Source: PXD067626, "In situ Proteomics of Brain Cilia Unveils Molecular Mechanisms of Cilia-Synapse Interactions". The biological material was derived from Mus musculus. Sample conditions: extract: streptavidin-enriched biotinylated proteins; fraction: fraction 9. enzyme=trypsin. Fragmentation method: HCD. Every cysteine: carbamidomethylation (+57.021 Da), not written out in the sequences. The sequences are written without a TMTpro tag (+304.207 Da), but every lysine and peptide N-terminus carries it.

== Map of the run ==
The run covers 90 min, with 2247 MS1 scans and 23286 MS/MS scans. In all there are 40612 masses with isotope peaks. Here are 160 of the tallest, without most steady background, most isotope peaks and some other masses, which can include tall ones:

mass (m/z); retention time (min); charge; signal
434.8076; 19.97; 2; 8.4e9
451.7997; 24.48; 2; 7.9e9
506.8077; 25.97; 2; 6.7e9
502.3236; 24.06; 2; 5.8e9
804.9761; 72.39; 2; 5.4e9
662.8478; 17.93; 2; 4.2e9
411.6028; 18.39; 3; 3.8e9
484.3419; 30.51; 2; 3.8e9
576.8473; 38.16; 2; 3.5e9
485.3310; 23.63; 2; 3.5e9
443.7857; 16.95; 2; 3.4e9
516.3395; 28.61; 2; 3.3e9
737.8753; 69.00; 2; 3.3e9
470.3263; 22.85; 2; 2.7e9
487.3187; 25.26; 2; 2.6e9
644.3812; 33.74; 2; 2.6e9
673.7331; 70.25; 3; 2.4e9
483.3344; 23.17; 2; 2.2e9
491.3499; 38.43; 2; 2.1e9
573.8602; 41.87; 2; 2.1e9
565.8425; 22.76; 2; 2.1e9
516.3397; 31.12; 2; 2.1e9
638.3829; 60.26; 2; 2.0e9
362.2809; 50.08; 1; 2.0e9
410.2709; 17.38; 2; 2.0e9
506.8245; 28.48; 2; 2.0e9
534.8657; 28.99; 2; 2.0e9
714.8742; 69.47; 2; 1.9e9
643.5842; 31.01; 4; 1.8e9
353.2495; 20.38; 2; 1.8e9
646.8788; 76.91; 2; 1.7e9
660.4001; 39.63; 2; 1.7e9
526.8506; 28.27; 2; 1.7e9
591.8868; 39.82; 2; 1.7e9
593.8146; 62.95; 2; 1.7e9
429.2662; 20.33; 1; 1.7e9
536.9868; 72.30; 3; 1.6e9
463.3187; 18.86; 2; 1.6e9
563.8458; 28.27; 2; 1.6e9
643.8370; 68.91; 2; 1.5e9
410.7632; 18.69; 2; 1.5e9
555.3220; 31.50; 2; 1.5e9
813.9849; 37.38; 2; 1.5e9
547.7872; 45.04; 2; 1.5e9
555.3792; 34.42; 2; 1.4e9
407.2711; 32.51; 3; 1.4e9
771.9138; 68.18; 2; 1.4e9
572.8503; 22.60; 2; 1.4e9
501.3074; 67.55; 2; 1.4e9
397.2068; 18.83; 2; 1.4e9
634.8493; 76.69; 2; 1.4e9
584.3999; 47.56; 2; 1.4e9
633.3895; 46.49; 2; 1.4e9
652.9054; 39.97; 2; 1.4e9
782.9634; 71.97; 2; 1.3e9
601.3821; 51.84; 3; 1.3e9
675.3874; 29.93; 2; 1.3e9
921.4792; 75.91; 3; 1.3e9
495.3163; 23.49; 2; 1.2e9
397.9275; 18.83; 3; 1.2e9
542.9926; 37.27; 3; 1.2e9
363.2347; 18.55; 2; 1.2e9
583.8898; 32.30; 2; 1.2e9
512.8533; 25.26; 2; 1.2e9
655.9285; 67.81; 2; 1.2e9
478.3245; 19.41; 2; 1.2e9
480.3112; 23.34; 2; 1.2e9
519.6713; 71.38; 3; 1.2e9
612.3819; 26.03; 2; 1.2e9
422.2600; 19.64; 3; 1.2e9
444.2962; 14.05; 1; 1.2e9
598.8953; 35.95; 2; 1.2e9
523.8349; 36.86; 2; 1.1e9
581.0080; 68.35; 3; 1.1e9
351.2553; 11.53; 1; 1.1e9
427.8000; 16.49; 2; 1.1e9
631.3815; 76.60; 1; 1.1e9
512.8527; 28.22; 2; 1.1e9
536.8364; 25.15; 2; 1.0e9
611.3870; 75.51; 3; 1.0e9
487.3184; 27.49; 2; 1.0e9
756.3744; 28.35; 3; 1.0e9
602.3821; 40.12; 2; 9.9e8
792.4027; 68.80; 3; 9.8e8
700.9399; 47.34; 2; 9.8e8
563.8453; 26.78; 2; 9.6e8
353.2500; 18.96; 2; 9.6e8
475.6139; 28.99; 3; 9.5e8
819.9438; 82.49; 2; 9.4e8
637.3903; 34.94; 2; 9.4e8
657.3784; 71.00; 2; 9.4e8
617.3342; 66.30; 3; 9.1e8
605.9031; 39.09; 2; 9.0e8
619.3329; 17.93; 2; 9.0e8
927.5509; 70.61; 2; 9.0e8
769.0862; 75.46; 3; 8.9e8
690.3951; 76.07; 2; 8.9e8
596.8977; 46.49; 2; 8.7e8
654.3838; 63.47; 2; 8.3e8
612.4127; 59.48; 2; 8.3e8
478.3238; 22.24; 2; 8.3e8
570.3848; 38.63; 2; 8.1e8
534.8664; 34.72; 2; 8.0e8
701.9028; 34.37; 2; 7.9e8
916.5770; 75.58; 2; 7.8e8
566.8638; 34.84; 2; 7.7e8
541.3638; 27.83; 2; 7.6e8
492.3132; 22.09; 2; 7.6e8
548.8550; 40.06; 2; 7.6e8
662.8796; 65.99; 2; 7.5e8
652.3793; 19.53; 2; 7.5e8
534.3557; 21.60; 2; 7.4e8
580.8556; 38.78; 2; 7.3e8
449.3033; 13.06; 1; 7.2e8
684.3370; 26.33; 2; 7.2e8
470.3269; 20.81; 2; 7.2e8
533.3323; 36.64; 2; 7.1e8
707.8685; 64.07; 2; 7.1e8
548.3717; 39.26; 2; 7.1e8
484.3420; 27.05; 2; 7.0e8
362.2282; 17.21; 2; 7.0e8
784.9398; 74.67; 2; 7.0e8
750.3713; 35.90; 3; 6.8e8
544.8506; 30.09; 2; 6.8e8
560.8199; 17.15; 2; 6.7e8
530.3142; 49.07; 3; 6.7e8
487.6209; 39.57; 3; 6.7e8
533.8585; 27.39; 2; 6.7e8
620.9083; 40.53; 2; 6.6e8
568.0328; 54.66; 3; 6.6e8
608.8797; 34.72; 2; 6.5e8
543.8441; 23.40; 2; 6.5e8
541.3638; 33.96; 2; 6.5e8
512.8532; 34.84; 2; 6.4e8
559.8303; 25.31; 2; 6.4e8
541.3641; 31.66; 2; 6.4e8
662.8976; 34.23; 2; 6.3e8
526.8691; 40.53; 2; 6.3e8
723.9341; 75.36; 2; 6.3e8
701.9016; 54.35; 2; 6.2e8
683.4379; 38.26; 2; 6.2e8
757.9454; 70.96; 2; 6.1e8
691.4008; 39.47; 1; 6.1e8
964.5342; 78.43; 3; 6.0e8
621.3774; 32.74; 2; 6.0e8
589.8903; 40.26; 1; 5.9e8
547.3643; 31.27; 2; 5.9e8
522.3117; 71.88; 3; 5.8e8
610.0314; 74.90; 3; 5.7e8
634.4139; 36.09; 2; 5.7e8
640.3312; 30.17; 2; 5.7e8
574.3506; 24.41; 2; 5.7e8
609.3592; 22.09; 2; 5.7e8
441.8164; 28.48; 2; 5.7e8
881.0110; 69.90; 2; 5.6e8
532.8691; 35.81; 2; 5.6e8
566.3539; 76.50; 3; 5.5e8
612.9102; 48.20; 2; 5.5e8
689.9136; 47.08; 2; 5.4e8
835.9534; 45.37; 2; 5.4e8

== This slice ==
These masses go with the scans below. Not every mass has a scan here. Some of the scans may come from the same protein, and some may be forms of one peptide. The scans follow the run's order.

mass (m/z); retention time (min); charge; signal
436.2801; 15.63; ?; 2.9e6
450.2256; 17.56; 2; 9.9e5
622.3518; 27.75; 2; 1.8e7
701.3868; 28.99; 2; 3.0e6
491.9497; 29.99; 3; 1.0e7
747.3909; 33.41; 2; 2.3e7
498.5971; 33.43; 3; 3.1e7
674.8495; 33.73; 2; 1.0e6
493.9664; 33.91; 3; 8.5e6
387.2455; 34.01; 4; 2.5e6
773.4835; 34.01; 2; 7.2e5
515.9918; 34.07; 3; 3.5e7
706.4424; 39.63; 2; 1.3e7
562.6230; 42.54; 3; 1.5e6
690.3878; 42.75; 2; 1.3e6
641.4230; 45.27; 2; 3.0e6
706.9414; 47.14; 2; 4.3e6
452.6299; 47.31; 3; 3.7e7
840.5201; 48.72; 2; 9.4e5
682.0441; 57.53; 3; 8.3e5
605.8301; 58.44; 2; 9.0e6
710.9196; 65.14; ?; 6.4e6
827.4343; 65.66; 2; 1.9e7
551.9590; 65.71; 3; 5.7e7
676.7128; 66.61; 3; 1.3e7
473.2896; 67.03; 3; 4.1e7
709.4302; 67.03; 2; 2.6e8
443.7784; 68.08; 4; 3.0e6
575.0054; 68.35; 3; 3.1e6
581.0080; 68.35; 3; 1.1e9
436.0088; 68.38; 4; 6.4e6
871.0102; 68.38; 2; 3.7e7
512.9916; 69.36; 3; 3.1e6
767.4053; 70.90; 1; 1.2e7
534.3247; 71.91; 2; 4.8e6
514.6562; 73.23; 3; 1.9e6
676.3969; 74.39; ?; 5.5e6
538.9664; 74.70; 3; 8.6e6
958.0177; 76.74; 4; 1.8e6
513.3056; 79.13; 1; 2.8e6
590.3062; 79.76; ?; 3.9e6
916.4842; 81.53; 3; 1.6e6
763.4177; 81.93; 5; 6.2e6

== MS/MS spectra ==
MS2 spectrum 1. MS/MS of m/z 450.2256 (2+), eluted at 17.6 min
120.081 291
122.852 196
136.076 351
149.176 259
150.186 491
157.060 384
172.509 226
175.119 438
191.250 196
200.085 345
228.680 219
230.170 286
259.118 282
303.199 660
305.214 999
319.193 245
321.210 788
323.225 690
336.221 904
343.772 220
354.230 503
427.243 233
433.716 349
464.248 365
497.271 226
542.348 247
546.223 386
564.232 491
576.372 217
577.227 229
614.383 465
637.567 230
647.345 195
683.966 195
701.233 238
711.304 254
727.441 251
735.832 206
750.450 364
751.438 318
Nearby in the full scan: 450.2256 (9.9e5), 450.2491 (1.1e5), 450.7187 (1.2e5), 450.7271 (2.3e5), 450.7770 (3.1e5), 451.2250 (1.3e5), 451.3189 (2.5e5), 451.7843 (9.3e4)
Likeliest peptide: no peptide assigned

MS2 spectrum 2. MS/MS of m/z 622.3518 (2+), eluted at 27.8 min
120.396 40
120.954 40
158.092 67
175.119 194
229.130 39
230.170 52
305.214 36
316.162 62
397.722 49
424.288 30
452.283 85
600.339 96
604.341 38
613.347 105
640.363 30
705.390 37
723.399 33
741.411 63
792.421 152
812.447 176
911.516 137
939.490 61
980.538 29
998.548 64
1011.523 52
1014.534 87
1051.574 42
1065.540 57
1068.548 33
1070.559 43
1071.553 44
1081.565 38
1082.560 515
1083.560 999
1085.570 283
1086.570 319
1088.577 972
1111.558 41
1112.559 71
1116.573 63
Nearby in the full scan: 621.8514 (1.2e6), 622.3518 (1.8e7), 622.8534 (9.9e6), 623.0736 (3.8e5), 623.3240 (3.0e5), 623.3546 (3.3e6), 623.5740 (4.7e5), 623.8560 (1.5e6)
Likeliest peptide: FSTTAVSAR - very strong, 99%
Identified fragments: 158.092 (y1-NH3) | 175.119 (y1) | 229.130 (y2-NH3) | 305.214 (cleaved tag) | 316.162 (y3-NH3) | 424.288 (a1) | 452.283 (b1) | 604.341 (y6) | 613.347 (p-H2O++) | 640.363 (b3) | 705.390 (y7) | 723.399 (b4-H2O) | 741.411 (b4) | 792.421 (y8) | 812.447 (b5) | 911.516 (b6) | 980.538 (b7-H2O) | 998.548 (b7) | 1051.574 (b8-H2O)

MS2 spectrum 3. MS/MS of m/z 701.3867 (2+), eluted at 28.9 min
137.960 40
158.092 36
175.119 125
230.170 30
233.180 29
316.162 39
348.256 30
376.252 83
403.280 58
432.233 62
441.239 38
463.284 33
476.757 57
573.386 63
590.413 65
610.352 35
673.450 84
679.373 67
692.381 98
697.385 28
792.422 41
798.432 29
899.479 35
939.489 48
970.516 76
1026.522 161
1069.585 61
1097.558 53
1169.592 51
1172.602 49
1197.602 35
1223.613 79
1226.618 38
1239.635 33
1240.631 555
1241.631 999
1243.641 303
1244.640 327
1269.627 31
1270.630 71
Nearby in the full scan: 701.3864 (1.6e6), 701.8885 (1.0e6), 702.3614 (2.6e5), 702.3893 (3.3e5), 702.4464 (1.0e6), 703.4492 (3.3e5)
Against scan 2, the neutral mass is about 158.07 Da heavier. Shared peaks include scan 2's y1 and y8. Shifted by that mass: scan 2's b1 to 610.352 (b3 here), b3 to 798.432 (b5 here), b4 to 899.479 (b6 here), b5 to 970.516 (b7 here), b6 to 1069.585 (b8 here).
Likeliest peptide: ASFSTTAVSAR - very strong, 99%
Identified fragments: 158.092 (y1-NH3) | 175.119 (y1) | 316.162 (y3-NH3) | 348.256 (a1) | 376.252 (b1) | 463.284 (b2) | 610.352 (b3) | 679.373 (b4-H2O) | 692.381 (p-H2O++) | 697.385 (b4) | 792.422 (y8) | 798.432 (b5) | 899.479 (b6) | 939.489 (y9) | 970.516 (b7) | 1026.522 (y10) | 1069.585 (b8)

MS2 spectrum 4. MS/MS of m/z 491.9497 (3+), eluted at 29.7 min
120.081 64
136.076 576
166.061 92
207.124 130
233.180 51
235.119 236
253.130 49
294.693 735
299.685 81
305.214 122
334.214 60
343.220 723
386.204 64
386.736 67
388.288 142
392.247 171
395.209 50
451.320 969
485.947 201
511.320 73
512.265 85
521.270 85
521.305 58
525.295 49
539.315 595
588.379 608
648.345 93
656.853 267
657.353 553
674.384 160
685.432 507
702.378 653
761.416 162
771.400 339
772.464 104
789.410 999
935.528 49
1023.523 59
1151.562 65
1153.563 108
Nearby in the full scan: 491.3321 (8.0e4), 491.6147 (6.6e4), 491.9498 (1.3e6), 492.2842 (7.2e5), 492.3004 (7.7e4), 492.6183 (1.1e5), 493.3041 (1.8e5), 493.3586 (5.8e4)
Likeliest peptide: SFYSPHK - very strong, 99%
Identified fragments: 120.081 (imm(F)) | 136.076 (imm(Y)) | 207.124 (internal PH-CO) | 235.119 (internal PH) | 294.693 (y2++) | 305.214 (cleaved tag) | 343.220 (y3++) | 386.736 (y4++) | 392.247 (b1) | 451.320 (y1) | 485.947 (p-H2O+++) | 511.320 (a2) | 512.265 (b6++) | 521.305 (b2-H2O) | 539.315 (b2) | 588.379 (y2) | 674.384 (a3) | 685.432 (y3) | 702.378 (b3) | 761.416 (a4) | 771.400 (b4-H2O) | 772.464 (y4) | 789.410 (b4) | 935.528 (y5) | 1023.523 (b6)

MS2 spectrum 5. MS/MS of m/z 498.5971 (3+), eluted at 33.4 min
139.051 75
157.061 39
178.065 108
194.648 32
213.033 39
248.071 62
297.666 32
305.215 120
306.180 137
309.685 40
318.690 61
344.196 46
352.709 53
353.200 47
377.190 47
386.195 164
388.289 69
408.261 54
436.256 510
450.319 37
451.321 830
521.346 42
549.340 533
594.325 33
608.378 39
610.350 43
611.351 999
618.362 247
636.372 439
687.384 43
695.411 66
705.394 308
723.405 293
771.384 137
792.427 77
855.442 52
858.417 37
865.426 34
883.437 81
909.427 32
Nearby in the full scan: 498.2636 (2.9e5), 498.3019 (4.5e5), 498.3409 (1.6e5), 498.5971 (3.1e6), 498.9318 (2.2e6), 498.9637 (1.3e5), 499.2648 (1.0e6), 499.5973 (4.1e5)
Likeliest peptide: MLSSCCK - very strong, 99%
Identified fragments: 248.071 (internal SC) | 297.666 (y2-NH3++) | 305.215 (cleaved tag) | 306.180 (y2++) | 386.195 (y3++) | 408.261 (a1) | 436.256 (b1) | 451.321 (y1) | 521.346 (a2) | 549.340 (b2) | 594.325 (y2-NH3) | 608.378 (a3) | 611.351 (y2) | 618.362 (b3-H2O) | 636.372 (b3) | 695.411 (a4) | 705.394 (b4-H2O) | 723.405 (b4) | 771.384 (y3) | 855.442 (a5) | 858.417 (y4) | 865.426 (b5-H2O) | 883.437 (b5)

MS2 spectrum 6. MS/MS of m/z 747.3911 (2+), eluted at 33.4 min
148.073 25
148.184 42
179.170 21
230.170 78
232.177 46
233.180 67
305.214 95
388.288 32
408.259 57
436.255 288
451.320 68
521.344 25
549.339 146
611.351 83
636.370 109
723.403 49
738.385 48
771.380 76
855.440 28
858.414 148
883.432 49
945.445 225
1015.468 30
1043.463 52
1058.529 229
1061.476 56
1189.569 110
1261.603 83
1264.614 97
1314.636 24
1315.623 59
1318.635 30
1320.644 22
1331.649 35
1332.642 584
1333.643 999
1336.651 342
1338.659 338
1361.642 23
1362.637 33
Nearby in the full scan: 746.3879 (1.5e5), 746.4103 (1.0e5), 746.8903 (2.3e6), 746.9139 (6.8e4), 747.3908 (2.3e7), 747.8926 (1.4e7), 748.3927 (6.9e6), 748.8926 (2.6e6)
Same neutral mass as scan 5, at another charge and at about the same time. Shared peaks include that scan's b2, b3, b4, b5, y1, y2, y3 and y4.
Likeliest peptide: MLSSCCK - very strong, 99%
Identified fragments: 305.214 (cleaved tag) | 408.259 (a1) | 436.255 (b1) | 451.320 (y1) | 521.344 (a2) | 549.339 (b2) | 611.351 (y2) | 636.370 (b3) | 723.403 (b4) | 738.385 (p-H2O++) | 771.380 (y3) | 855.440 (a5) | 858.414 (y4) | 883.432 (b5) | 945.445 (y5) | 1015.468 (a6) | 1043.463 (b6) | 1058.529 (y6)

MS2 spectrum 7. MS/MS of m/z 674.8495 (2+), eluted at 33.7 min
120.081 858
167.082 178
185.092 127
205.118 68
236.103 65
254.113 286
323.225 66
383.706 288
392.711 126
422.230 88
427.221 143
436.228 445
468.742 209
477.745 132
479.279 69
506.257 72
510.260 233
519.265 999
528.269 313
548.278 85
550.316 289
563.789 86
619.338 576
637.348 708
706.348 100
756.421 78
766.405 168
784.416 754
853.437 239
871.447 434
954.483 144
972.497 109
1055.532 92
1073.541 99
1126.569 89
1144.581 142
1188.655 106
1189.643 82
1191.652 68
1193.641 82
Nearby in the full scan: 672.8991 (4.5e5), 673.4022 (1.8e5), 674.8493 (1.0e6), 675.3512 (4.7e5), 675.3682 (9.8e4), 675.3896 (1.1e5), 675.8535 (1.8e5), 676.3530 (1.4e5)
Likeliest peptide: SSASFSTTAVS - very strong, 99%
Identified fragments: 120.081 (imm(F)) | 205.118 (y2) | 479.279 (b2) | 550.316 (b3) | 619.338 (b4-H2O) | 637.348 (b4) | 756.421 (a5) | 766.405 (b5-H2O) | 784.416 (b5) | 853.437 (b6-H2O) | 871.447 (b6) | 954.483 (b7-H2O) | 972.497 (b7) | 1055.532 (b8-H2O) | 1073.541 (b8) | 1126.569 (b9-H2O) | 1144.581 (b9)

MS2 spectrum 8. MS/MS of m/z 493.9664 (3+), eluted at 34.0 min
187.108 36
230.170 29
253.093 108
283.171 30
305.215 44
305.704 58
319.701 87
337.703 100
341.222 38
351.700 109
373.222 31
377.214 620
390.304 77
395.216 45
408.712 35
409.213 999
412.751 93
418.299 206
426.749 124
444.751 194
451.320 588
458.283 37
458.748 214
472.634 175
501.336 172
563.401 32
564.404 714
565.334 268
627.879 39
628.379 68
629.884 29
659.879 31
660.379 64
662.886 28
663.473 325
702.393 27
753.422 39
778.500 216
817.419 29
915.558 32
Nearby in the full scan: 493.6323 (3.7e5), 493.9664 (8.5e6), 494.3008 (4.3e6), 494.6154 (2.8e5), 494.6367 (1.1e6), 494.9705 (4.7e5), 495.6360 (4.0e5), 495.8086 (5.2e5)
Likeliest peptide: IM(+15.99)HDVIK - very strong, 99%
Identified fragments: 253.093 (internal HD) | 305.215 (cleaved tag) | 351.700 (b3++) | 390.304 (a1) | 409.213 (b4++) | 418.299 (b1) | 451.320 (y1) | 458.283 (y5++) | 458.748 (b5++) | 472.634 (p-CH4SO+++) | 501.336 (b2-CH4SO) | 564.404 (y2) | 565.334 (b2) | 663.473 (y3) | 702.393 (b3) | 753.422 (b4-CH4SO) | 778.500 (y4) | 817.419 (b4) | 915.558 (y5)

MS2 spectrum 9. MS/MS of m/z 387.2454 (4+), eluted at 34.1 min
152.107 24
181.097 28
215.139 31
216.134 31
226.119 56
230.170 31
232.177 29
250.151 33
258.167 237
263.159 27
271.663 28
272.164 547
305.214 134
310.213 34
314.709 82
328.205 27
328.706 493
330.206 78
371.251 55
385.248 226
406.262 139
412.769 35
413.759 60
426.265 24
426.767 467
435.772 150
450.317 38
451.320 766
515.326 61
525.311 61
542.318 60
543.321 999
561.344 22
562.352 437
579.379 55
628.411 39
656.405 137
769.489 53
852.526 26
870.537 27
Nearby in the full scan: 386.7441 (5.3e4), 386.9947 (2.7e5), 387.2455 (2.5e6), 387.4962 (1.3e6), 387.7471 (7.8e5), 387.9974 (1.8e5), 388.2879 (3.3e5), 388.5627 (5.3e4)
Likeliest peptide: THILTPQK - very strong, 99%
Identified fragments: 215.139 (internal LT) | 226.119 (internal PQ) | 263.159 (b2-H2O++) | 272.164 (b2++) | 305.214 (cleaved tag) | 328.706 (b3++) | 330.206 (y3-NH3++) | 385.248 (b4++) | 406.262 (b1) | 426.767 (b5-H2O++) | 435.772 (b5++) | 451.320 (y1) | 515.326 (a2) | 525.311 (b2-H2O) | 543.321 (b2) | 562.352 (y2-NH3) | 579.379 (y2) | 628.411 (a3) | 656.405 (b3) | 769.489 (b4) | 852.526 (b5-H2O) | 870.537 (b5)

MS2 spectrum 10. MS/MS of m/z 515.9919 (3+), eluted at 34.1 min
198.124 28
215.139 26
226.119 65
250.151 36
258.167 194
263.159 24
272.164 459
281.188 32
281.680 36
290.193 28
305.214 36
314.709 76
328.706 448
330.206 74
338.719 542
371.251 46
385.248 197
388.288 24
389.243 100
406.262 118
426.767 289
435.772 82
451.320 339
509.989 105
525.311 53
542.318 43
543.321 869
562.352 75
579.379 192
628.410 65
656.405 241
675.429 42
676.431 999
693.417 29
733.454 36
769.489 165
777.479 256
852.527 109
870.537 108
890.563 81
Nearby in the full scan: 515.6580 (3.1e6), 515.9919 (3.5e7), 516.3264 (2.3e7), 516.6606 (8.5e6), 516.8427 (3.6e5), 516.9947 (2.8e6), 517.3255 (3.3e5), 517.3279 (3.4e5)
The same neutral mass as scan 9, at another charge and at about the same time. The peaks in common include that scan's b3, b3++, b4, b4++, b5, b5++, y1 and y2.
Likeliest peptide: THILTPQK - very strong, 99%
Identified fragments: 198.124 (internal PQ-CO) | 215.139 (internal LT) | 226.119 (internal PQ) | 263.159 (b2-H2O++) | 272.164 (b2++) | 281.680 (y2-NH3++) | 290.193 (y2++) | 305.214 (cleaved tag) | 328.706 (b3++) | 330.206 (y3-NH3++) | 338.719 (y3++) | 385.248 (b4++) | 389.243 (y4++) | 406.262 (b1) | 426.767 (b5-H2O++) | 435.772 (b5++) | 451.320 (y1) | 509.989 (p-H2O+++) | 525.311 (b2-H2O) | 543.321 (b2) | 562.352 (y2-NH3) | 579.379 (y2) | 628.410 (a3) | 656.405 (b3) | 676.431 (y3) | 769.489 (b4) | 777.479 (y4) | 852.527 (b5-H2O) | 870.537 (b5) | 890.563 (y5)

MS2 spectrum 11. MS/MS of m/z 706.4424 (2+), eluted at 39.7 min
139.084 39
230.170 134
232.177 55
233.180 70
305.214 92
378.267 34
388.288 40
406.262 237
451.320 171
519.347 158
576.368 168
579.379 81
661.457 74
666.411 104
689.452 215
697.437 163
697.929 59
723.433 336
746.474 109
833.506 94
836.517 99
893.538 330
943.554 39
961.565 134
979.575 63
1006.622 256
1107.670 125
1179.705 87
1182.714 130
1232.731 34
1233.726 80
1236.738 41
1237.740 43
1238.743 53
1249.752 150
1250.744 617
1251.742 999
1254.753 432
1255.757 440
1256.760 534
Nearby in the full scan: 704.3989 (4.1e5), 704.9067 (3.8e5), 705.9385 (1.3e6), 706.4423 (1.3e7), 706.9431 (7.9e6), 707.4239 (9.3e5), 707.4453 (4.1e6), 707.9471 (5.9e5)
Likeliest peptide: TLGLGSQK - very strong, 99%
Identified fragments: 305.214 (cleaved tag) | 378.267 (a1) | 406.262 (b1) | 451.320 (y1) | 519.347 (b2) | 576.368 (b3) | 579.379 (y2) | 661.457 (a4) | 666.411 (y3) | 689.452 (b4) | 697.437 (p-H2O++) | 697.929 (p-NH3++) | 723.433 (y4) | 746.474 (b5) | 833.506 (b6) | 836.517 (y5) | 893.538 (y6) | 943.554 (b7-H2O) | 961.565 (b7) | 1006.622 (y7)

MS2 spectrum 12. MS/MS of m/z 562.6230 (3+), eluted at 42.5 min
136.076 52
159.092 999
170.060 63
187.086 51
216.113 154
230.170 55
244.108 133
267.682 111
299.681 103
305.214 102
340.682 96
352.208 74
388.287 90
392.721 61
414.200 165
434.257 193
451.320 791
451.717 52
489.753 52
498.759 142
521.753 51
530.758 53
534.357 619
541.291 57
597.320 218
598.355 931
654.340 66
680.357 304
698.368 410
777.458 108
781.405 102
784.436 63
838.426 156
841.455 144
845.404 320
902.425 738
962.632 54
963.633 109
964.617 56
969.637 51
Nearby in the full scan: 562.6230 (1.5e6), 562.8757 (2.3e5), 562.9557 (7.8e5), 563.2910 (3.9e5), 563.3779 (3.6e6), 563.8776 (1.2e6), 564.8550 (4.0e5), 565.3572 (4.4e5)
Likeliest peptide: EYTM(+15.99)GWM(+15.99)K - very strong, 99%
Identified fragments: 136.076 (imm(Y)) | 159.092 (imm(W)) | 216.113 (internal GW-CO) | 244.108 (internal GW) | 267.682 (y2-CH4SO++) | 299.681 (y2++) | 305.214 (cleaved tag) | 392.721 (y3++) | 434.257 (b1) | 451.320 (y1) | 534.357 (y2-CH4SO) | 541.291 (p-CH4SO+++) | 597.320 (b2) | 598.355 (y2) | 680.357 (b3-H2O) | 698.368 (b3) | 777.458 (y4-CH4SO) | 781.405 (b4-CH4SO) | 784.436 (y3) | 838.426 (b5-CH4SO) | 841.455 (y4) | 845.404 (b4) | 902.425 (b5)

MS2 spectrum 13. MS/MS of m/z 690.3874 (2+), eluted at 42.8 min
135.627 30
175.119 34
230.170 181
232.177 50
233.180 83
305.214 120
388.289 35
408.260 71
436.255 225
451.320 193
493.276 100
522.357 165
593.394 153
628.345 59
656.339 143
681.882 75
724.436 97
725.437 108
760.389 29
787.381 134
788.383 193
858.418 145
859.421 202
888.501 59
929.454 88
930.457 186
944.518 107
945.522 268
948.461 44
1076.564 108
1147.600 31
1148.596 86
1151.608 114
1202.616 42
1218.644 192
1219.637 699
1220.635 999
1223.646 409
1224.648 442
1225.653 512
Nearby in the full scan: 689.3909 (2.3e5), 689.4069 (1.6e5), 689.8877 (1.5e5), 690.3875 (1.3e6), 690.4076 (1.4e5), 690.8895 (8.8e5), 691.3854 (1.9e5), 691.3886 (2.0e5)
Likeliest peptide: MGYMAAK - very strong, 99%
Identified fragments: 305.214 (cleaved tag) | 408.260 (a1) | 436.255 (b1) | 451.320 (y1) | 493.276 (b2) | 522.357 (y2) | 593.394 (y3) | 628.345 (a3) | 656.339 (b3) | 724.436 (y4) | 787.381 (b4) | 858.418 (b5) | 929.454 (b6) | 944.518 (y6)

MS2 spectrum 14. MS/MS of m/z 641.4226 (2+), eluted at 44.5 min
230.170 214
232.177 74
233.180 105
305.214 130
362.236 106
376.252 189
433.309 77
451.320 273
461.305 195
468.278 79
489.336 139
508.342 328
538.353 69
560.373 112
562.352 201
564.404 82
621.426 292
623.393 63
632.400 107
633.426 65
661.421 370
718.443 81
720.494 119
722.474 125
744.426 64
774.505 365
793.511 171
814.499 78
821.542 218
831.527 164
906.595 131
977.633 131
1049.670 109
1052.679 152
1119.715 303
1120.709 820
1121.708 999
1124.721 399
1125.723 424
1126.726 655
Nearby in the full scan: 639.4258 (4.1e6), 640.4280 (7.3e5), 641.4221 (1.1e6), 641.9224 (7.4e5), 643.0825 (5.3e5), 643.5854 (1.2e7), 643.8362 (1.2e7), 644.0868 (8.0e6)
Likeliest peptide: GVTVIGK - very strong, 99%
Identified fragments: 305.214 (cleaved tag) | 362.236 (b1) | 433.309 (a2) | 451.320 (y1) | 461.305 (b2) | 508.342 (y2) | 562.352 (b3) | 621.426 (y3) | 633.426 (a4) | 661.421 (b4) | 720.494 (y4) | 774.505 (b5) | 821.542 (y5) | 831.527 (b6)

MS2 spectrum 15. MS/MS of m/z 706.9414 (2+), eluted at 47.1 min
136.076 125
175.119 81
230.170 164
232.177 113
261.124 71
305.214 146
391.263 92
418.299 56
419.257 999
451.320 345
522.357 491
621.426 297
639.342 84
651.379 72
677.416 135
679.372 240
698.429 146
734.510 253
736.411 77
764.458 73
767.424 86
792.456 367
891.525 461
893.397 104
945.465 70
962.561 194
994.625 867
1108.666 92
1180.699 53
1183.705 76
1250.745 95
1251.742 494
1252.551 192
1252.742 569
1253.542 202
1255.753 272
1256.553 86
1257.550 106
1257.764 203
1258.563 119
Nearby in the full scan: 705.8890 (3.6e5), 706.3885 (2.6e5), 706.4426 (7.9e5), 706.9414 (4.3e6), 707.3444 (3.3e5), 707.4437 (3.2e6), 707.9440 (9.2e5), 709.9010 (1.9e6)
Likeliest peptide: NPYLVAK - very strong, 98%
Identified fragments: 136.076 (imm(Y)) | 261.124 (internal PY) | 305.214 (cleaved tag) | 391.263 (a1) | 419.257 (b1) | 451.320 (y1) | 522.357 (y2) | 621.426 (y3) | 651.379 (a3) | 679.372 (b3) | 698.429 (p-NH3++) | 734.510 (y4) | 764.458 (a4) | 792.456 (b4) | 891.525 (b5) | 962.561 (b6) | 994.625 (y6)

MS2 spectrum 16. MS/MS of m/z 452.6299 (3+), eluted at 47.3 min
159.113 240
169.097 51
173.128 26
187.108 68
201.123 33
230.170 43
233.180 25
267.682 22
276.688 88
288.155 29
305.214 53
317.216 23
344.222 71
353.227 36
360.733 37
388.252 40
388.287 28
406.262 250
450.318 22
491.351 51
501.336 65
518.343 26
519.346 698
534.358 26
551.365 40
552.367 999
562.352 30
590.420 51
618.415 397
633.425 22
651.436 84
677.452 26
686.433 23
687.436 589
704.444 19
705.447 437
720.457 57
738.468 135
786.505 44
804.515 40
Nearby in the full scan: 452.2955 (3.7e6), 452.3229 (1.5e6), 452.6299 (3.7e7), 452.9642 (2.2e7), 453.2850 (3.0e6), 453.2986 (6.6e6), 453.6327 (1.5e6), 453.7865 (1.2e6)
Likeliest peptide: TLVSVTK - strong, 95%
Identified fragments: 159.113 (internal VS-CO) | 169.097 (internal VS-H2O) | 173.128 (internal VT-CO) | 187.108 (internal VS) | 201.123 (internal VT) | 267.682 (y2-H2O++) | 276.688 (y2++) | 288.155 (internal SVT) | 305.214 (cleaved tag) | 317.216 (y3-H2O++) | 360.733 (y4-H2O++) | 406.262 (b1) | 491.351 (a2) | 501.336 (b2-H2O) | 519.346 (b2) | 534.358 (y2-H2O) | 552.367 (y2) | 590.420 (a3) | 618.415 (b3) | 633.425 (y3-H2O) | 651.436 (y3) | 677.452 (a4) | 687.436 (b4-H2O) | 705.447 (b4) | 720.457 (y4-H2O) | 738.468 (y4) | 786.505 (b5-H2O) | 804.515 (b5)

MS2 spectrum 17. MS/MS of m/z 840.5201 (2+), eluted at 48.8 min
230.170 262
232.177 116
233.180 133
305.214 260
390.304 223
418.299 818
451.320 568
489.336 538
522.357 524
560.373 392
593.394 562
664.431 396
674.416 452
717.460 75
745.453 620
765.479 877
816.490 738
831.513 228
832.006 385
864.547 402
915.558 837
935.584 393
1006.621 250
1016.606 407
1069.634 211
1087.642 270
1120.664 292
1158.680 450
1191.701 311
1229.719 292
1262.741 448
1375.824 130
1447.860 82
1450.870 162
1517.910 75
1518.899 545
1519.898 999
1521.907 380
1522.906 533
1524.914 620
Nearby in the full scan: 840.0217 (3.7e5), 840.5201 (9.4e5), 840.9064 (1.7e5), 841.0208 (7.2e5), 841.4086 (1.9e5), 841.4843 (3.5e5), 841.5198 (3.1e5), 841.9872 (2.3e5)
Likeliest peptide: LAANAAVTAAAK - very strong, 99%
Identified fragments: 305.214 (cleaved tag) | 390.304 (a1) | 418.299 (b1) | 451.320 (y1) | 489.336 (b2) | 522.357 (y2) | 560.373 (b3) | 593.394 (y3) | 664.431 (y4) | 674.416 (b4) | 717.460 (a5) | 745.453 (b5) | 765.479 (y5) | 816.490 (b6) | 831.513 (p-H2O++) | 832.006 (p-NH3++) | 864.547 (y6) | 915.558 (b7) | 935.584 (y7) | 1006.621 (y8) | 1016.606 (b8) | 1069.634 (b9-H2O) | 1087.642 (b9) | 1120.664 (y9) | 1158.680 (b10) | 1191.701 (y10) | 1229.719 (b11) | 1262.741 (y11)

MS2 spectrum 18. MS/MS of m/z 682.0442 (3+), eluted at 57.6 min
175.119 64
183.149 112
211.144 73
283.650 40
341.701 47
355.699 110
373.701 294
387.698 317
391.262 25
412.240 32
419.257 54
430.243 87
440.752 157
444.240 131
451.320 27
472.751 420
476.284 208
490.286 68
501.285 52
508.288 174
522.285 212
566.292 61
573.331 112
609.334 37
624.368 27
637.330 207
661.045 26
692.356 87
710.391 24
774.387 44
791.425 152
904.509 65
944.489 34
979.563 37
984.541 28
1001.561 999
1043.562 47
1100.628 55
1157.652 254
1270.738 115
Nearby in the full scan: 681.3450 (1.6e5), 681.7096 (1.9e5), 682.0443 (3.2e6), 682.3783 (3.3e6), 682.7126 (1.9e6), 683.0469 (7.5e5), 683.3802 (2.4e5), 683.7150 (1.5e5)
Likeliest peptide: NM(+15.99)AHLGVPIVTDSTLR - very strong, 99%
Identified fragments: 175.119 (y1) | 183.149 (internal PI-CO) | 211.144 (internal PI) | 387.698 (b4++) | 391.262 (a1) | 419.257 (b1) | 444.240 (b5++) | 472.751 (b6++) | 476.284 (y4) | 501.285 (y9++) | 522.285 (b7++) | 566.292 (b2) | 573.331 (b3-CH4SO) | 609.334 (a3) | 637.330 (b3) | 692.356 (y6) | 710.391 (b4-CH4SO) | 774.387 (b4) | 791.425 (y7) | 904.509 (y8) | 944.489 (b6) | 979.563 (b7-CH4SO) | 984.541 (y9-NH3) | 1001.561 (y9) | 1043.562 (b7) | 1100.628 (y10) | 1157.652 (y11) | 1270.738 (y12)

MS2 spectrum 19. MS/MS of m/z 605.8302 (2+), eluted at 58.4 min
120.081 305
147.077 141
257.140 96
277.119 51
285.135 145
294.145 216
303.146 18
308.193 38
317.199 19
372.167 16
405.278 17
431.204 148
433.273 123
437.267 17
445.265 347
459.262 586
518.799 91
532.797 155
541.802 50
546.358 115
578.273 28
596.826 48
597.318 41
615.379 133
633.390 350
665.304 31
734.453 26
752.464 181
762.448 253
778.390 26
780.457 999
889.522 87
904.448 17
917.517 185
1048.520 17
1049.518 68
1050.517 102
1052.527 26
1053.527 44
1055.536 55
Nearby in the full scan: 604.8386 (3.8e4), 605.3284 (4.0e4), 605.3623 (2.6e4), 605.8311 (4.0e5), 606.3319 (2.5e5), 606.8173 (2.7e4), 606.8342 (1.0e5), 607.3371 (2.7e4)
Likeliest peptide: QLSFHFQ - very strong, 99%
Identified fragments: 120.081 (imm(F)) | 147.077 (y1) | 257.140 (internal FH-CO) | 277.119 (y2-NH3) | 285.135 (internal FH) | 294.145 (y2) | 372.167 (internal SFH) | 405.278 (a1) | 431.204 (y3) | 433.273 (b1) | 459.262 (b5++) | 532.797 (b6++) | 546.358 (b2) | 578.273 (y4) | 596.826 (p-H2O++) | 597.318 (p-NH3++) | 615.379 (b3-H2O) | 633.390 (b3) | 665.304 (y5) | 752.464 (a4) | 762.448 (b4-H2O) | 778.390 (y6) | 780.457 (b4) | 889.522 (a5) | 917.517 (b5)

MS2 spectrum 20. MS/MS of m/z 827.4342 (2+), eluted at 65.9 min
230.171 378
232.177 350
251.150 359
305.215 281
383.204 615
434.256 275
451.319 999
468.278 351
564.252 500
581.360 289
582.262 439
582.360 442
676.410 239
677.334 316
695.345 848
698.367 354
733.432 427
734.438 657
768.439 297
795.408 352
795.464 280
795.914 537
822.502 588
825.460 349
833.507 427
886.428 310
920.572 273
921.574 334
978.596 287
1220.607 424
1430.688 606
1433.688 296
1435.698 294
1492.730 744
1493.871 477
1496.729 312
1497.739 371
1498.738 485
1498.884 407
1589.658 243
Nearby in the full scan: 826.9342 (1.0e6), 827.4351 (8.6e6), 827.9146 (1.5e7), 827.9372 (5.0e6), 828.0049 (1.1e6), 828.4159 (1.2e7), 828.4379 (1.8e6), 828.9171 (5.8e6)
Against scan 12, this peptide measures about 31.99 Da lighter. Recurring here: that scan's b1, b3 and y1.
Likeliest peptide: EYTMGWMK - very strong, 99%
Identified fragments: 305.215 (cleaved tag) | 434.256 (b1) | 451.319 (y1) | 582.360 (y2) | 698.367 (b3) | 768.439 (y3) | 825.460 (y4) | 886.428 (b5) | 1220.607 (y7)

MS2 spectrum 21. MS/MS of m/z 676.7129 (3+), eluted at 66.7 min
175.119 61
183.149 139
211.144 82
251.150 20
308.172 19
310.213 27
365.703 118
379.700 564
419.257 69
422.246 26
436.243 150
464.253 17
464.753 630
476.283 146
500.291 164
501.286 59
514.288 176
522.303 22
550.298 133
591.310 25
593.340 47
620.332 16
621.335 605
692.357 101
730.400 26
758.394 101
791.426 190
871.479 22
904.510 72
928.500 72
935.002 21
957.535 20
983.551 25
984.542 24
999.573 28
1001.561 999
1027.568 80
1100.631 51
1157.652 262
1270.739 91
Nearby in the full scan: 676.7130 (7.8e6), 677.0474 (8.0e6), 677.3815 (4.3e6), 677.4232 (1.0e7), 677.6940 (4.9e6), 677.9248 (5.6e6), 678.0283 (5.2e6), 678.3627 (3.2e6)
Compared with scan 18, this peptide measures about 15.99 Da lighter. The peaks in common include scan 18's y6, y7, y8, y9, y9++, y10, y11 and y12. Moved by the same mass, divided by the ion's charge: that scan's b2 to 550.298, b3 to 621.335, b4 to 758.394, b4++ to 379.700, b5++ to 436.243.
Likeliest peptide: NMAHLGVPIVTDSTLR - very strong, 99%
Identified fragments: 175.119 (y1) | 183.149 (internal PI-CO) | 211.144 (internal PI) | 251.150 (internal HL) | 308.172 (internal HLG) | 310.213 (internal VPI) | 379.700 (b4++) | 419.257 (b1) | 436.243 (b5++) | 464.753 (b6++) | 476.283 (y4) | 501.286 (y9++) | 514.288 (b7++) | 522.303 (a2) | 550.298 (b2) | 591.310 (y5) | 593.340 (a3) | 621.335 (b3) | 692.357 (y6) | 730.400 (a4) | 758.394 (b4) | 791.426 (y7) | 871.479 (b5) | 904.510 (y8) | 928.500 (b6) | 983.551 (y9-H2O) | 984.542 (y9-NH3) | 999.573 (a7) | 1001.561 (y9) | 1027.568 (b7) | 1100.631 (y10) | 1157.652 (y11) | 1270.739 (y12)

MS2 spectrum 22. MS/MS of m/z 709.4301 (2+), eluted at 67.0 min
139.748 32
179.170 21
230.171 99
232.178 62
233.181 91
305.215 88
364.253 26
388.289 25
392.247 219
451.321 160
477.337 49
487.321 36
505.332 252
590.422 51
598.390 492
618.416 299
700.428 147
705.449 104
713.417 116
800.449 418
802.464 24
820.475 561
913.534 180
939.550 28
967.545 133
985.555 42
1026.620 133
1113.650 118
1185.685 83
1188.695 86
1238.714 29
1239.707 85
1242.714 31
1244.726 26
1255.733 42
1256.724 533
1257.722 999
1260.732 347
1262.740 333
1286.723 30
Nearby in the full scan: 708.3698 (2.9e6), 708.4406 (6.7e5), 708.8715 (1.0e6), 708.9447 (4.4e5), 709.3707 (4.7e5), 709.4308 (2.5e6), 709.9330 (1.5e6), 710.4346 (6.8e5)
Likeliest peptide: SLISDFK - very strong, 99%
Identified fragments: 305.215 (cleaved tag) | 364.253 (a1) | 392.247 (b1) | 451.321 (y1) | 477.337 (a2) | 487.321 (b2-H2O) | 505.332 (b2) | 590.422 (a3) | 598.390 (y2) | 618.416 (b3) | 700.428 (p-H2O++) | 705.449 (b4) | 713.417 (y3) | 800.449 (y4) | 802.464 (b5-H2O) | 820.475 (b5) | 913.534 (y5) | 939.550 (a6) | 967.545 (b6) | 1026.620 (y6)

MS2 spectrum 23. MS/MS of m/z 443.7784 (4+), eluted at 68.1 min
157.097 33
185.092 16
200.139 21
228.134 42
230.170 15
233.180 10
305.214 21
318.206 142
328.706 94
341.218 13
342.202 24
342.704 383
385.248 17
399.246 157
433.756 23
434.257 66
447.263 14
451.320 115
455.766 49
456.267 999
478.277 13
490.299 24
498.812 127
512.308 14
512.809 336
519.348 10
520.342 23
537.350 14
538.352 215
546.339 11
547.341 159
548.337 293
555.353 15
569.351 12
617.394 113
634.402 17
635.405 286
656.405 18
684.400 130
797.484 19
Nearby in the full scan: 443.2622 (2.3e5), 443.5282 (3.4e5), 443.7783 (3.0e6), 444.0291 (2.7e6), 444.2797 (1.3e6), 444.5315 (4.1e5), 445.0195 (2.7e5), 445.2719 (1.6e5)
Likeliest peptide: ELHINLIPSK - very strong, 99%
Identified fragments: 157.097 (internal PS-CO) | 185.092 (internal PS) | 200.139 (internal IN-CO) | 228.134 (internal IN) | 305.214 (cleaved tag) | 318.206 (y3++) | 341.218 (internal INL) | 342.704 (b3++) | 399.246 (b4++) | 434.257 (b1) | 447.263 (b5-H2O++) | 451.320 (y1) | 456.267 (b5++) | 478.277 (internal LHIN) | 512.809 (b6++) | 519.348 (a2) | 520.342 (y2-H2O) | 538.352 (y2) | 547.341 (b2) | 569.351 (b7++) | 617.394 (y3-H2O) | 635.405 (y3) | 656.405 (a3) | 684.400 (b3) | 797.484 (b4)

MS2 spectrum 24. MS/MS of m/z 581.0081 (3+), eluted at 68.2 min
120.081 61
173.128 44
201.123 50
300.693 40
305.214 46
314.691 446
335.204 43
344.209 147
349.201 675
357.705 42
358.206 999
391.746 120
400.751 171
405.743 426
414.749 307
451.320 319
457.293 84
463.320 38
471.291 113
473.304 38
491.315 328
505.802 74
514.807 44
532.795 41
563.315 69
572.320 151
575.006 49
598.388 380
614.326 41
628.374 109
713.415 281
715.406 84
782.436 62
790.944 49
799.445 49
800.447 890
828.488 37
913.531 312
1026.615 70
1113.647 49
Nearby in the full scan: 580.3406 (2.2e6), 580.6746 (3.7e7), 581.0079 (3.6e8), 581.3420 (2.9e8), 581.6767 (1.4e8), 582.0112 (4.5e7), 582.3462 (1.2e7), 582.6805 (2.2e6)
Relative to scan 22, the neutral mass is about 323.16 Da heavier. Shared peaks include that scan's y1, y2, y3, y4, y5 and y6. Shifted by that mass: scan 22's b1 to 715.406 (b4 here), b2 to 828.488 (b5 here).
Likeliest peptide: SVHSLISDFK - very strong, 99%
Identified fragments: 120.081 (imm(F)) | 173.128 (internal SL-CO) | 201.123 (internal SL) | 305.214 (cleaved tag) | 314.691 (b3++) | 349.201 (b4-H2O++) | 358.206 (b4++) | 405.743 (b5-H2O++) | 414.749 (b5++) | 451.320 (y1) | 463.320 (a2) | 471.291 (b6++) | 473.304 (b2-H2O) | 491.315 (b2) | 505.802 (b7-H2O++) | 514.807 (b7++) | 563.315 (b8-H2O++) | 572.320 (b8++) | 575.006 (p-H2O+++) | 598.388 (y2) | 628.374 (b3) | 713.415 (y3) | 715.406 (b4) | 782.436 (y4-H2O) | 800.447 (y4) | 828.488 (b5) | 913.531 (y5) | 1026.615 (y6) | 1113.647 (y7)

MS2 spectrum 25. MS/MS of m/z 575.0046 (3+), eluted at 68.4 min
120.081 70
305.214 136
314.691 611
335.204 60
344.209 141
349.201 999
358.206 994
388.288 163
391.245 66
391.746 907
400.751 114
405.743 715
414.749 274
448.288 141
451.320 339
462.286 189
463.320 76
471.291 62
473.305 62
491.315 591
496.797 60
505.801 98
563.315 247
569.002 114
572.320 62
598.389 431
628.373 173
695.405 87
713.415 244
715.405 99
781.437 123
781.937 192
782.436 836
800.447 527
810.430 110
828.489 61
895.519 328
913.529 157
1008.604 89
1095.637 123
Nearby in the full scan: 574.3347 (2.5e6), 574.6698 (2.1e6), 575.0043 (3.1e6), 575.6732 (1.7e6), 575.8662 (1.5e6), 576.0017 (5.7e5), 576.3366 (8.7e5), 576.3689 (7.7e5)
Relative to scan 24, this peptide measures about 18.01 Da lighter. The peaks in common include scan 24's b4, b4++, b5, b5++, b6++, y1, y2 and y3. Moved by the same mass, divided by the ion's charge: scan 24's b7++ to 505.801, b8++ to 563.315, y4 to 782.436, y5 to 895.519, y6 to 1008.604.
Likeliest peptide: SVHSLIS(-18.01)DFK - moderate, 80%; alternatively anything else - very weak, 20%
Identified fragments: 120.081 (imm(F)) | 305.214 (cleaved tag) | 314.691 (b3++) | 349.201 (b4-H2O++) | 358.206 (b4++) | 405.743 (b5-H2O++) | 414.749 (b5++) | 451.320 (y1) | 462.286 (b6-H2O++) | 463.320 (a2) | 471.291 (b6++) | 473.305 (b2-H2O) | 491.315 (b2) | 496.797 (b7-H2O++) | 505.801 (b7++) | 563.315 (b8++) | 569.002 (p-H2O+++) | 598.389 (y2) | 628.373 (b3) | 695.405 (y3-H2O) | 713.415 (y3) | 715.405 (b4) | 782.436 (y4) | 828.489 (b5) | 895.519 (y5) | 1008.604 (y6) | 1095.637 (y7)

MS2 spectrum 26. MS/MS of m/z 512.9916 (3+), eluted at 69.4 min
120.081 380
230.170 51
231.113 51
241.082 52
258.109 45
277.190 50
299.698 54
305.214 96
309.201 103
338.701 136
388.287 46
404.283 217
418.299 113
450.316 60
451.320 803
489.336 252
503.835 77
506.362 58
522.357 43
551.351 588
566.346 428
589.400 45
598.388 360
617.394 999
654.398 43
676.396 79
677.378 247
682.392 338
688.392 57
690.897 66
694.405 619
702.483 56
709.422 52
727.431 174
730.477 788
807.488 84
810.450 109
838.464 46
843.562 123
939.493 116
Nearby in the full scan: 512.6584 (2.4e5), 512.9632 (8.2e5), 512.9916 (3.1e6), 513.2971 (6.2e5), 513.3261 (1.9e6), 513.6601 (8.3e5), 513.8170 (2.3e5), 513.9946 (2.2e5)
Likeliest peptide: LAQLIQDK - very strong, 99%
Identified fragments: 305.214 (cleaved tag) | 338.701 (y3-H2O++) | 418.299 (b1) | 451.320 (y1) | 489.336 (b2) | 566.346 (y2) | 589.400 (a3) | 617.394 (b3) | 676.396 (y3-H2O) | 677.378 (y3-NH3) | 694.405 (y3) | 702.483 (a4) | 730.477 (b4) | 807.488 (y4) | 843.562 (b5)

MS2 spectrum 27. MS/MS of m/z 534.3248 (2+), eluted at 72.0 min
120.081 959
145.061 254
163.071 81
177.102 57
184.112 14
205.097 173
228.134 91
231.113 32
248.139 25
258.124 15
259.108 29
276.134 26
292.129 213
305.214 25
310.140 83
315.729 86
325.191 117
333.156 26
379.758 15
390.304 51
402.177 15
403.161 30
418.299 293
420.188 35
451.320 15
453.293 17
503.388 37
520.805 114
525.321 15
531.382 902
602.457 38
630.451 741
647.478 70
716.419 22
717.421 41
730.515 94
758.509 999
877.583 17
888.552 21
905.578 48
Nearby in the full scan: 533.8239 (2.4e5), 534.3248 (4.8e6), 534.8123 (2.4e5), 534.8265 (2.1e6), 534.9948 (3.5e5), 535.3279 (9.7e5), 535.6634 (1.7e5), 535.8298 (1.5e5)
Likeliest peptide: LIVQFGS - strong, 95%
Identified fragments: 120.081 (imm(F)) | 145.061 (y2-H2O) | 163.071 (y2) | 177.102 (internal FG-CO) | 205.097 (internal FG) | 228.134 (internal VQ) | 248.139 (internal QF-CO) | 276.134 (internal QF) | 292.129 (y3-H2O) | 305.214 (cleaved tag) | 310.140 (y3) | 333.156 (internal QFG) | 390.304 (a1) | 418.299 (b1) | 420.188 (y4-H2O) | 503.388 (a2) | 525.321 (p-H2O++) | 531.382 (b2) | 602.457 (a3) | 630.451 (b3) | 730.515 (a4) | 758.509 (b4) | 877.583 (a5) | 888.552 (b5-NH3) | 905.578 (b5)

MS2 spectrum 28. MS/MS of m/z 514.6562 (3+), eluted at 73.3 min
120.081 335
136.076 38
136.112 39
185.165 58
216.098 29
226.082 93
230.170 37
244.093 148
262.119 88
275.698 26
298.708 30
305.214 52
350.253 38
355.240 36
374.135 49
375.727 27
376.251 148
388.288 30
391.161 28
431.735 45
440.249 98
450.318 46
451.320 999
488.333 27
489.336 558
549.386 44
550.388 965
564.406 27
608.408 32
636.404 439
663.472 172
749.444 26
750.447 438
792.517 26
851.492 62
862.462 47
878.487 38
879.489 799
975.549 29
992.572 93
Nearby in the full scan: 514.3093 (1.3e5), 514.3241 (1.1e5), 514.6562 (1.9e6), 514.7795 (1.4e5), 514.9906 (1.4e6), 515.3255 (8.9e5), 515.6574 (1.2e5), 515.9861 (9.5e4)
Likeliest peptide: ALFNELVK - very strong, 99%
Identified fragments: 120.081 (imm(F)) | 216.098 (internal NE-CO) | 226.082 (internal NE-H2O) | 244.093 (internal NE) | 262.119 (internal FN) | 275.698 (y2++) | 305.214 (cleaved tag) | 376.251 (b1) | 391.161 (internal FNE) | 451.320 (y1) | 489.336 (b2) | 550.388 (y2) | 608.408 (a3) | 636.404 (b3) | 663.472 (y3) | 750.447 (b4) | 792.517 (y4) | 851.492 (a5) | 862.462 (b5-NH3) | 879.489 (b5) | 975.549 (b6-NH3) | 992.572 (b6)

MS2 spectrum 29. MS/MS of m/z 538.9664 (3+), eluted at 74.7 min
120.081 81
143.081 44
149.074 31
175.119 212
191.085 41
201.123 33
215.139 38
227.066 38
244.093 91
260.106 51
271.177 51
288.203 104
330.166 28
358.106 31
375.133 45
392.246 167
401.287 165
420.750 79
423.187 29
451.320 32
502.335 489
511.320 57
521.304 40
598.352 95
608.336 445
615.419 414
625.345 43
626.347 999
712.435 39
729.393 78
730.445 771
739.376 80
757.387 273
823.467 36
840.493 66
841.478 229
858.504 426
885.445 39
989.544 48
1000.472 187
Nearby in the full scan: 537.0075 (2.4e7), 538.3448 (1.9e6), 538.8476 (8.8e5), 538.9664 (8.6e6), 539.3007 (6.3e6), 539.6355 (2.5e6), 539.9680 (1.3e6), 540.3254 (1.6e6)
Likeliest peptide: SFSMQDLTLIR - very strong, 99%
Identified fragments: 120.081 (imm(F)) | 175.119 (y1) | 215.139 (internal LT) | 244.093 (internal QD) | 260.106 (internal MQ) | 271.177 (y2-NH3) | 288.203 (y2) | 330.166 (internal DLT) | 375.133 (internal MQD) | 392.246 (b1) | 401.287 (y3) | 420.750 (y7-H2O++) | 502.335 (y4) | 511.320 (a2) | 521.304 (b2-H2O) | 598.352 (a3) | 608.336 (b3-H2O) | 615.419 (y5) | 626.347 (b3) | 712.435 (y6-H2O) | 729.393 (a4) | 730.445 (y6) | 739.376 (b4-H2O) | 757.387 (b4) | 840.493 (y7-H2O) | 841.478 (y7-NH3) | 858.504 (y7) | 885.445 (b5) | 989.544 (y8) | 1000.472 (b6)

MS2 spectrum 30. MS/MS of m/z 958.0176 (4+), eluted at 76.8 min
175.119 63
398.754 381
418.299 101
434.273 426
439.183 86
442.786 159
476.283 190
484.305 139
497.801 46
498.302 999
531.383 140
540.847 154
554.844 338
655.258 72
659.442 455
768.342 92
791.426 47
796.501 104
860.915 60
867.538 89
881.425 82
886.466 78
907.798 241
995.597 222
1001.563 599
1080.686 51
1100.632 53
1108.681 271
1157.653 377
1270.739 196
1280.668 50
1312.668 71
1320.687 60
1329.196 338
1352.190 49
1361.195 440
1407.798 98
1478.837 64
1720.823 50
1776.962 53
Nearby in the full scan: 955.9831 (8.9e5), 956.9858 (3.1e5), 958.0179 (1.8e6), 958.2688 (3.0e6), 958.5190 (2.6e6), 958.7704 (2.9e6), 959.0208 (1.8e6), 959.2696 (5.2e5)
Relative to scan 18, this peptide measures about 1784.93 Da heavier. Shared peaks include that scan's y1, y4, y7, y9, y10, y11 and y12.
Likeliest peptide: LIQHAQIPPEDSEIITNM(+15.99)AHLGVPIVTDSTLR - very strong, 99%
Identified fragments: 175.119 (y1) | 398.754 (b4++) | 418.299 (b1) | 434.273 (b5++) | 439.183 (internal PPED) | 476.283 (y4) | 498.302 (b6++) | 531.383 (b2) | 554.844 (b7++) | 655.258 (internal PPEDSE) | 659.442 (b3) | 791.426 (y7) | 796.501 (b4) | 867.538 (b5) | 907.798 (y25+++) | 995.597 (b6) | 1001.563 (y9) | 1080.686 (a7) | 1100.632 (y10) | 1108.681 (b7) | 1157.653 (y11) | 1270.739 (y12) | 1280.668 (y24-CH4SO++) | 1312.668 (y24++) | 1329.196 (y25-CH4SO++) | 1352.190 (y25-H2O++) | 1361.195 (y25++) | 1407.798 (y13) | 1478.837 (y14) | 1776.962 (y17-CH4SO)

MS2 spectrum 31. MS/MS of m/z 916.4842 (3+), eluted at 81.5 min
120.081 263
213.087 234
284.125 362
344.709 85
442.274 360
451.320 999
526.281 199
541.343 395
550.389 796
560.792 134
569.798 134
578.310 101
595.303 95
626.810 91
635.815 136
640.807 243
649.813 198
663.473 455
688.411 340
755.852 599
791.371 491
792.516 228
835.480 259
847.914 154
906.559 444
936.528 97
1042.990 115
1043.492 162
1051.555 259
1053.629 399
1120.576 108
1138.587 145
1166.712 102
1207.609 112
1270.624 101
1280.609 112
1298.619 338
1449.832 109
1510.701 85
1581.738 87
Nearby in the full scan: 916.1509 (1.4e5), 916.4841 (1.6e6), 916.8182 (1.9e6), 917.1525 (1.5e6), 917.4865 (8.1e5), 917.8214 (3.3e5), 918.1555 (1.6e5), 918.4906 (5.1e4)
Compared with scan 28, the neutral mass is about 1205.48 Da heavier. The peaks in common include scan 28's y1, y2, y3 and y4. Shifted by that mass: scan 28's b1 to 1581.738 (b11 here).
Likeliest peptide: HVFFTDSCPDALFNELVK - very strong, 99%
Identified fragments: 120.081 (imm(F)) | 213.087 (internal PD) | 284.125 (internal PDA) | 344.709 (b3++) | 442.274 (b1) | 451.320 (y1) | 526.281 (b6++) | 541.343 (b2) | 550.389 (y2) | 560.792 (b7-H2O++) | 569.798 (b7++) | 640.807 (b8-H2O++) | 649.813 (b8++) | 663.473 (y3) | 688.411 (b3) | 755.852 (b10++) | 791.371 (b11++) | 792.516 (y4) | 835.480 (b4) | 847.914 (b12++) | 906.559 (y5) | 936.528 (b5) | 1042.990 (b15++) | 1043.492 (b15++ M+1) | 1051.555 (b6) | 1053.629 (y6) | 1120.576 (b7-H2O) | 1138.587 (b7) | 1166.712 (y7) | 1270.624 (a8) | 1280.609 (b8-H2O) | 1298.619 (b8) | 1449.832 (y10) | 1510.701 (b10) | 1581.738 (b11)

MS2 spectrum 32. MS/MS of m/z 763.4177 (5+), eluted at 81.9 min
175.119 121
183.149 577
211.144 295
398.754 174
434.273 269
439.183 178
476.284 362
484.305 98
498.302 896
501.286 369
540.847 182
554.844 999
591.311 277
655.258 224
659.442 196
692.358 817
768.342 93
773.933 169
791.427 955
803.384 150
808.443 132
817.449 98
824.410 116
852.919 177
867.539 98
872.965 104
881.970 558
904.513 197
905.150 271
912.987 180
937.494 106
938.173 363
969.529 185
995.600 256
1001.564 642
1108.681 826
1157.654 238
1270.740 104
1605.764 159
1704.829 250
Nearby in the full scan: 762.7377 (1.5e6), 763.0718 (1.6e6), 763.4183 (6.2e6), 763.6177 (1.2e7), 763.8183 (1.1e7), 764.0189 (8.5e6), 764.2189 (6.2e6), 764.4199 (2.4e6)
Against scan 30, this peptide measures about 15.99 Da lighter. Shared peaks include scan 30's b7, b7++, y1, y4, y7, y9, y11 and y12.
Likeliest peptide: LIQHAQIPPEDSEIITNMAHLGVPIVTDSTLR - very strong, 99%
Identified fragments: 175.119 (y1) | 183.149 (internal IP-CO) | 211.144 (internal IP) | 398.754 (b4++) | 434.273 (b5++) | 439.183 (internal PPED) | 476.284 (y4) | 498.302 (b6++) | 501.286 (y9++) | 554.844 (b7++) | 591.311 (y5) | 655.258 (internal PPEDSE) | 659.442 (b3) | 692.358 (y6) | 773.933 (b11++) | 791.427 (y7) | 808.443 (b12-H2O++) | 817.449 (b12++) | 867.539 (b5) | 872.965 (b13-H2O++) | 881.970 (b13++) | 904.513 (y8) | 905.150 (b22+++) | 912.987 (y17++) | 938.173 (b23+++) | 969.529 (y18++) | 995.600 (b6) | 1001.564 (y9) | 1108.681 (b7) | 1157.654 (y11) | 1270.740 (y12)

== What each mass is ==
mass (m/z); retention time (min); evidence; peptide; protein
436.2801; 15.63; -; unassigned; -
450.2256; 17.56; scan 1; unassigned; -
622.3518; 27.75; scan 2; FSTTAVSAR; Stxbp1
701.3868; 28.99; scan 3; ASFSTTAVSAR; Stxbp1
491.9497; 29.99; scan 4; SFYSPHK; Stxbp1
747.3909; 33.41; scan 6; MLSSCCK; Stxbp1
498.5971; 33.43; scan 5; MLSSCCK; Stxbp1
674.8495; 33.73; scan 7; SSASFSTTAVS; Stxbp1
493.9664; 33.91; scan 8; IM(+15.99)HDVIK; Stxbp1
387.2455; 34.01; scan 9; THILTPQK; Stxbp1
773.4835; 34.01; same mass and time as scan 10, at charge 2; THILTPQK; Stxbp1
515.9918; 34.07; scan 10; THILTPQK; Stxbp1
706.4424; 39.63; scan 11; TLGLGSQK; Sirt2
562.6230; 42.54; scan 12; EYTM(+15.99)GWM(+15.99)K; Sirt2
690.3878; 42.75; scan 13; MGYMAAK; Hsp90aa1
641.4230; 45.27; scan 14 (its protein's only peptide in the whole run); GVTVIGK; Trappc13 (rests on one peptide)
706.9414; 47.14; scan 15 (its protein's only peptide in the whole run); NPYLVAK; Ube4b (rests on one peptide)
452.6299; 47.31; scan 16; TLVSVTK; Hsp90aa1
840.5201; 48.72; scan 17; LAANAAVTAAAK; Reep2
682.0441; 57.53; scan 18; NM(+15.99)AHLGVPIVTDSTLR; Stxbp1
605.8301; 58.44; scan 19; QLSFHFQ; Wars1
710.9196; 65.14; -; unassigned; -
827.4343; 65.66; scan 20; EYTMGWMK; Sirt2
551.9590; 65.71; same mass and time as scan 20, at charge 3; EYTMGWMK; Sirt2
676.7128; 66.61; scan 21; NMAHLGVPIVTDSTLR; Stxbp1
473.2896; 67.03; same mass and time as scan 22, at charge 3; SLISDFK; Stxbp1 (or a close relative)
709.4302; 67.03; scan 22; SLISDFK; Stxbp1 (or a close relative)
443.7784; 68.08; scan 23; ELHINLIPSK; Hsp90aa1
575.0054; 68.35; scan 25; SVHSLIS(-18.01)DFK (uncertain); Stxbp1, if the peptide is right
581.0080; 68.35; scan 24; SVHSLISDFK; Stxbp1
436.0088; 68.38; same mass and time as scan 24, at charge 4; SVHSLISDFK; Stxbp1
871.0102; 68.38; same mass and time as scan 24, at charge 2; SVHSLISDFK; Stxbp1
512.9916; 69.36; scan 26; LAQLIQDK; Stxbp1
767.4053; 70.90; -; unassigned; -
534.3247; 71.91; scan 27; LIVQFGS; Wars1
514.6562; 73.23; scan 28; ALFNELVK; Stxbp1
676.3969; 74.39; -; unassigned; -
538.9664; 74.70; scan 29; SFSMQDLTLIR; Reep2
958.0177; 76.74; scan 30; LIQHAQIPPEDSEIITNM(+15.99)AHLGVPIVTDSTLR; Stxbp1
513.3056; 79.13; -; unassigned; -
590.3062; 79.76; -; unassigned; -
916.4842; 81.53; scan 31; HVFFTDSCPDALFNELVK; Stxbp1
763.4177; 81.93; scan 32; LIQHAQIPPEDSEIITNMAHLGVPIVTDSTLR; Stxbp1

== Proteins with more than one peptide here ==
- Scans 2, 3, 4, 5, 6, 7, 8, 9, 10, 18, 21, 22, 24, 26, 28, 30, 31 and 32: 14 peptides of Syntaxin-binding protein 1 (Stxbp1, O08599). These scans cover residues 14-20, 40-46, 83-92, 103-120, 155-161, 201-208, 426-457, 506-518 and 570-577 of its 594 residues. 1 of the peptides could also come from a close relative. Scan 25 may belong here too.
- Scans 11, 12 and 20: 2 peptides of NAD-dependent protein deacetylase sirtuin-2 (Sirt2, Q8VDQ8). These scans cover residues 48-55 and 203-210 of its 389 residues.
- Scans 13, 16 and 23: 3 peptides of Heat shock protein HSP 90-alpha (Hsp90aa1, P07901). These scans cover residues 75-84, 541-547 and 626-632 of its 733 residues.
- Scans 17 and 29: 2 peptides of Receptor expression-enhancing protein 2 (Reep2, Q8VCD6). These scans cover residues 128-139 and 150-160 of its 254 residues.
- Scans 19 and 27: 2 peptides of Tryptophan--tRNA ligase, cytoplasmic (Wars1, P32921). These scans cover residues 107-113 and 469-475 of its 481 residues.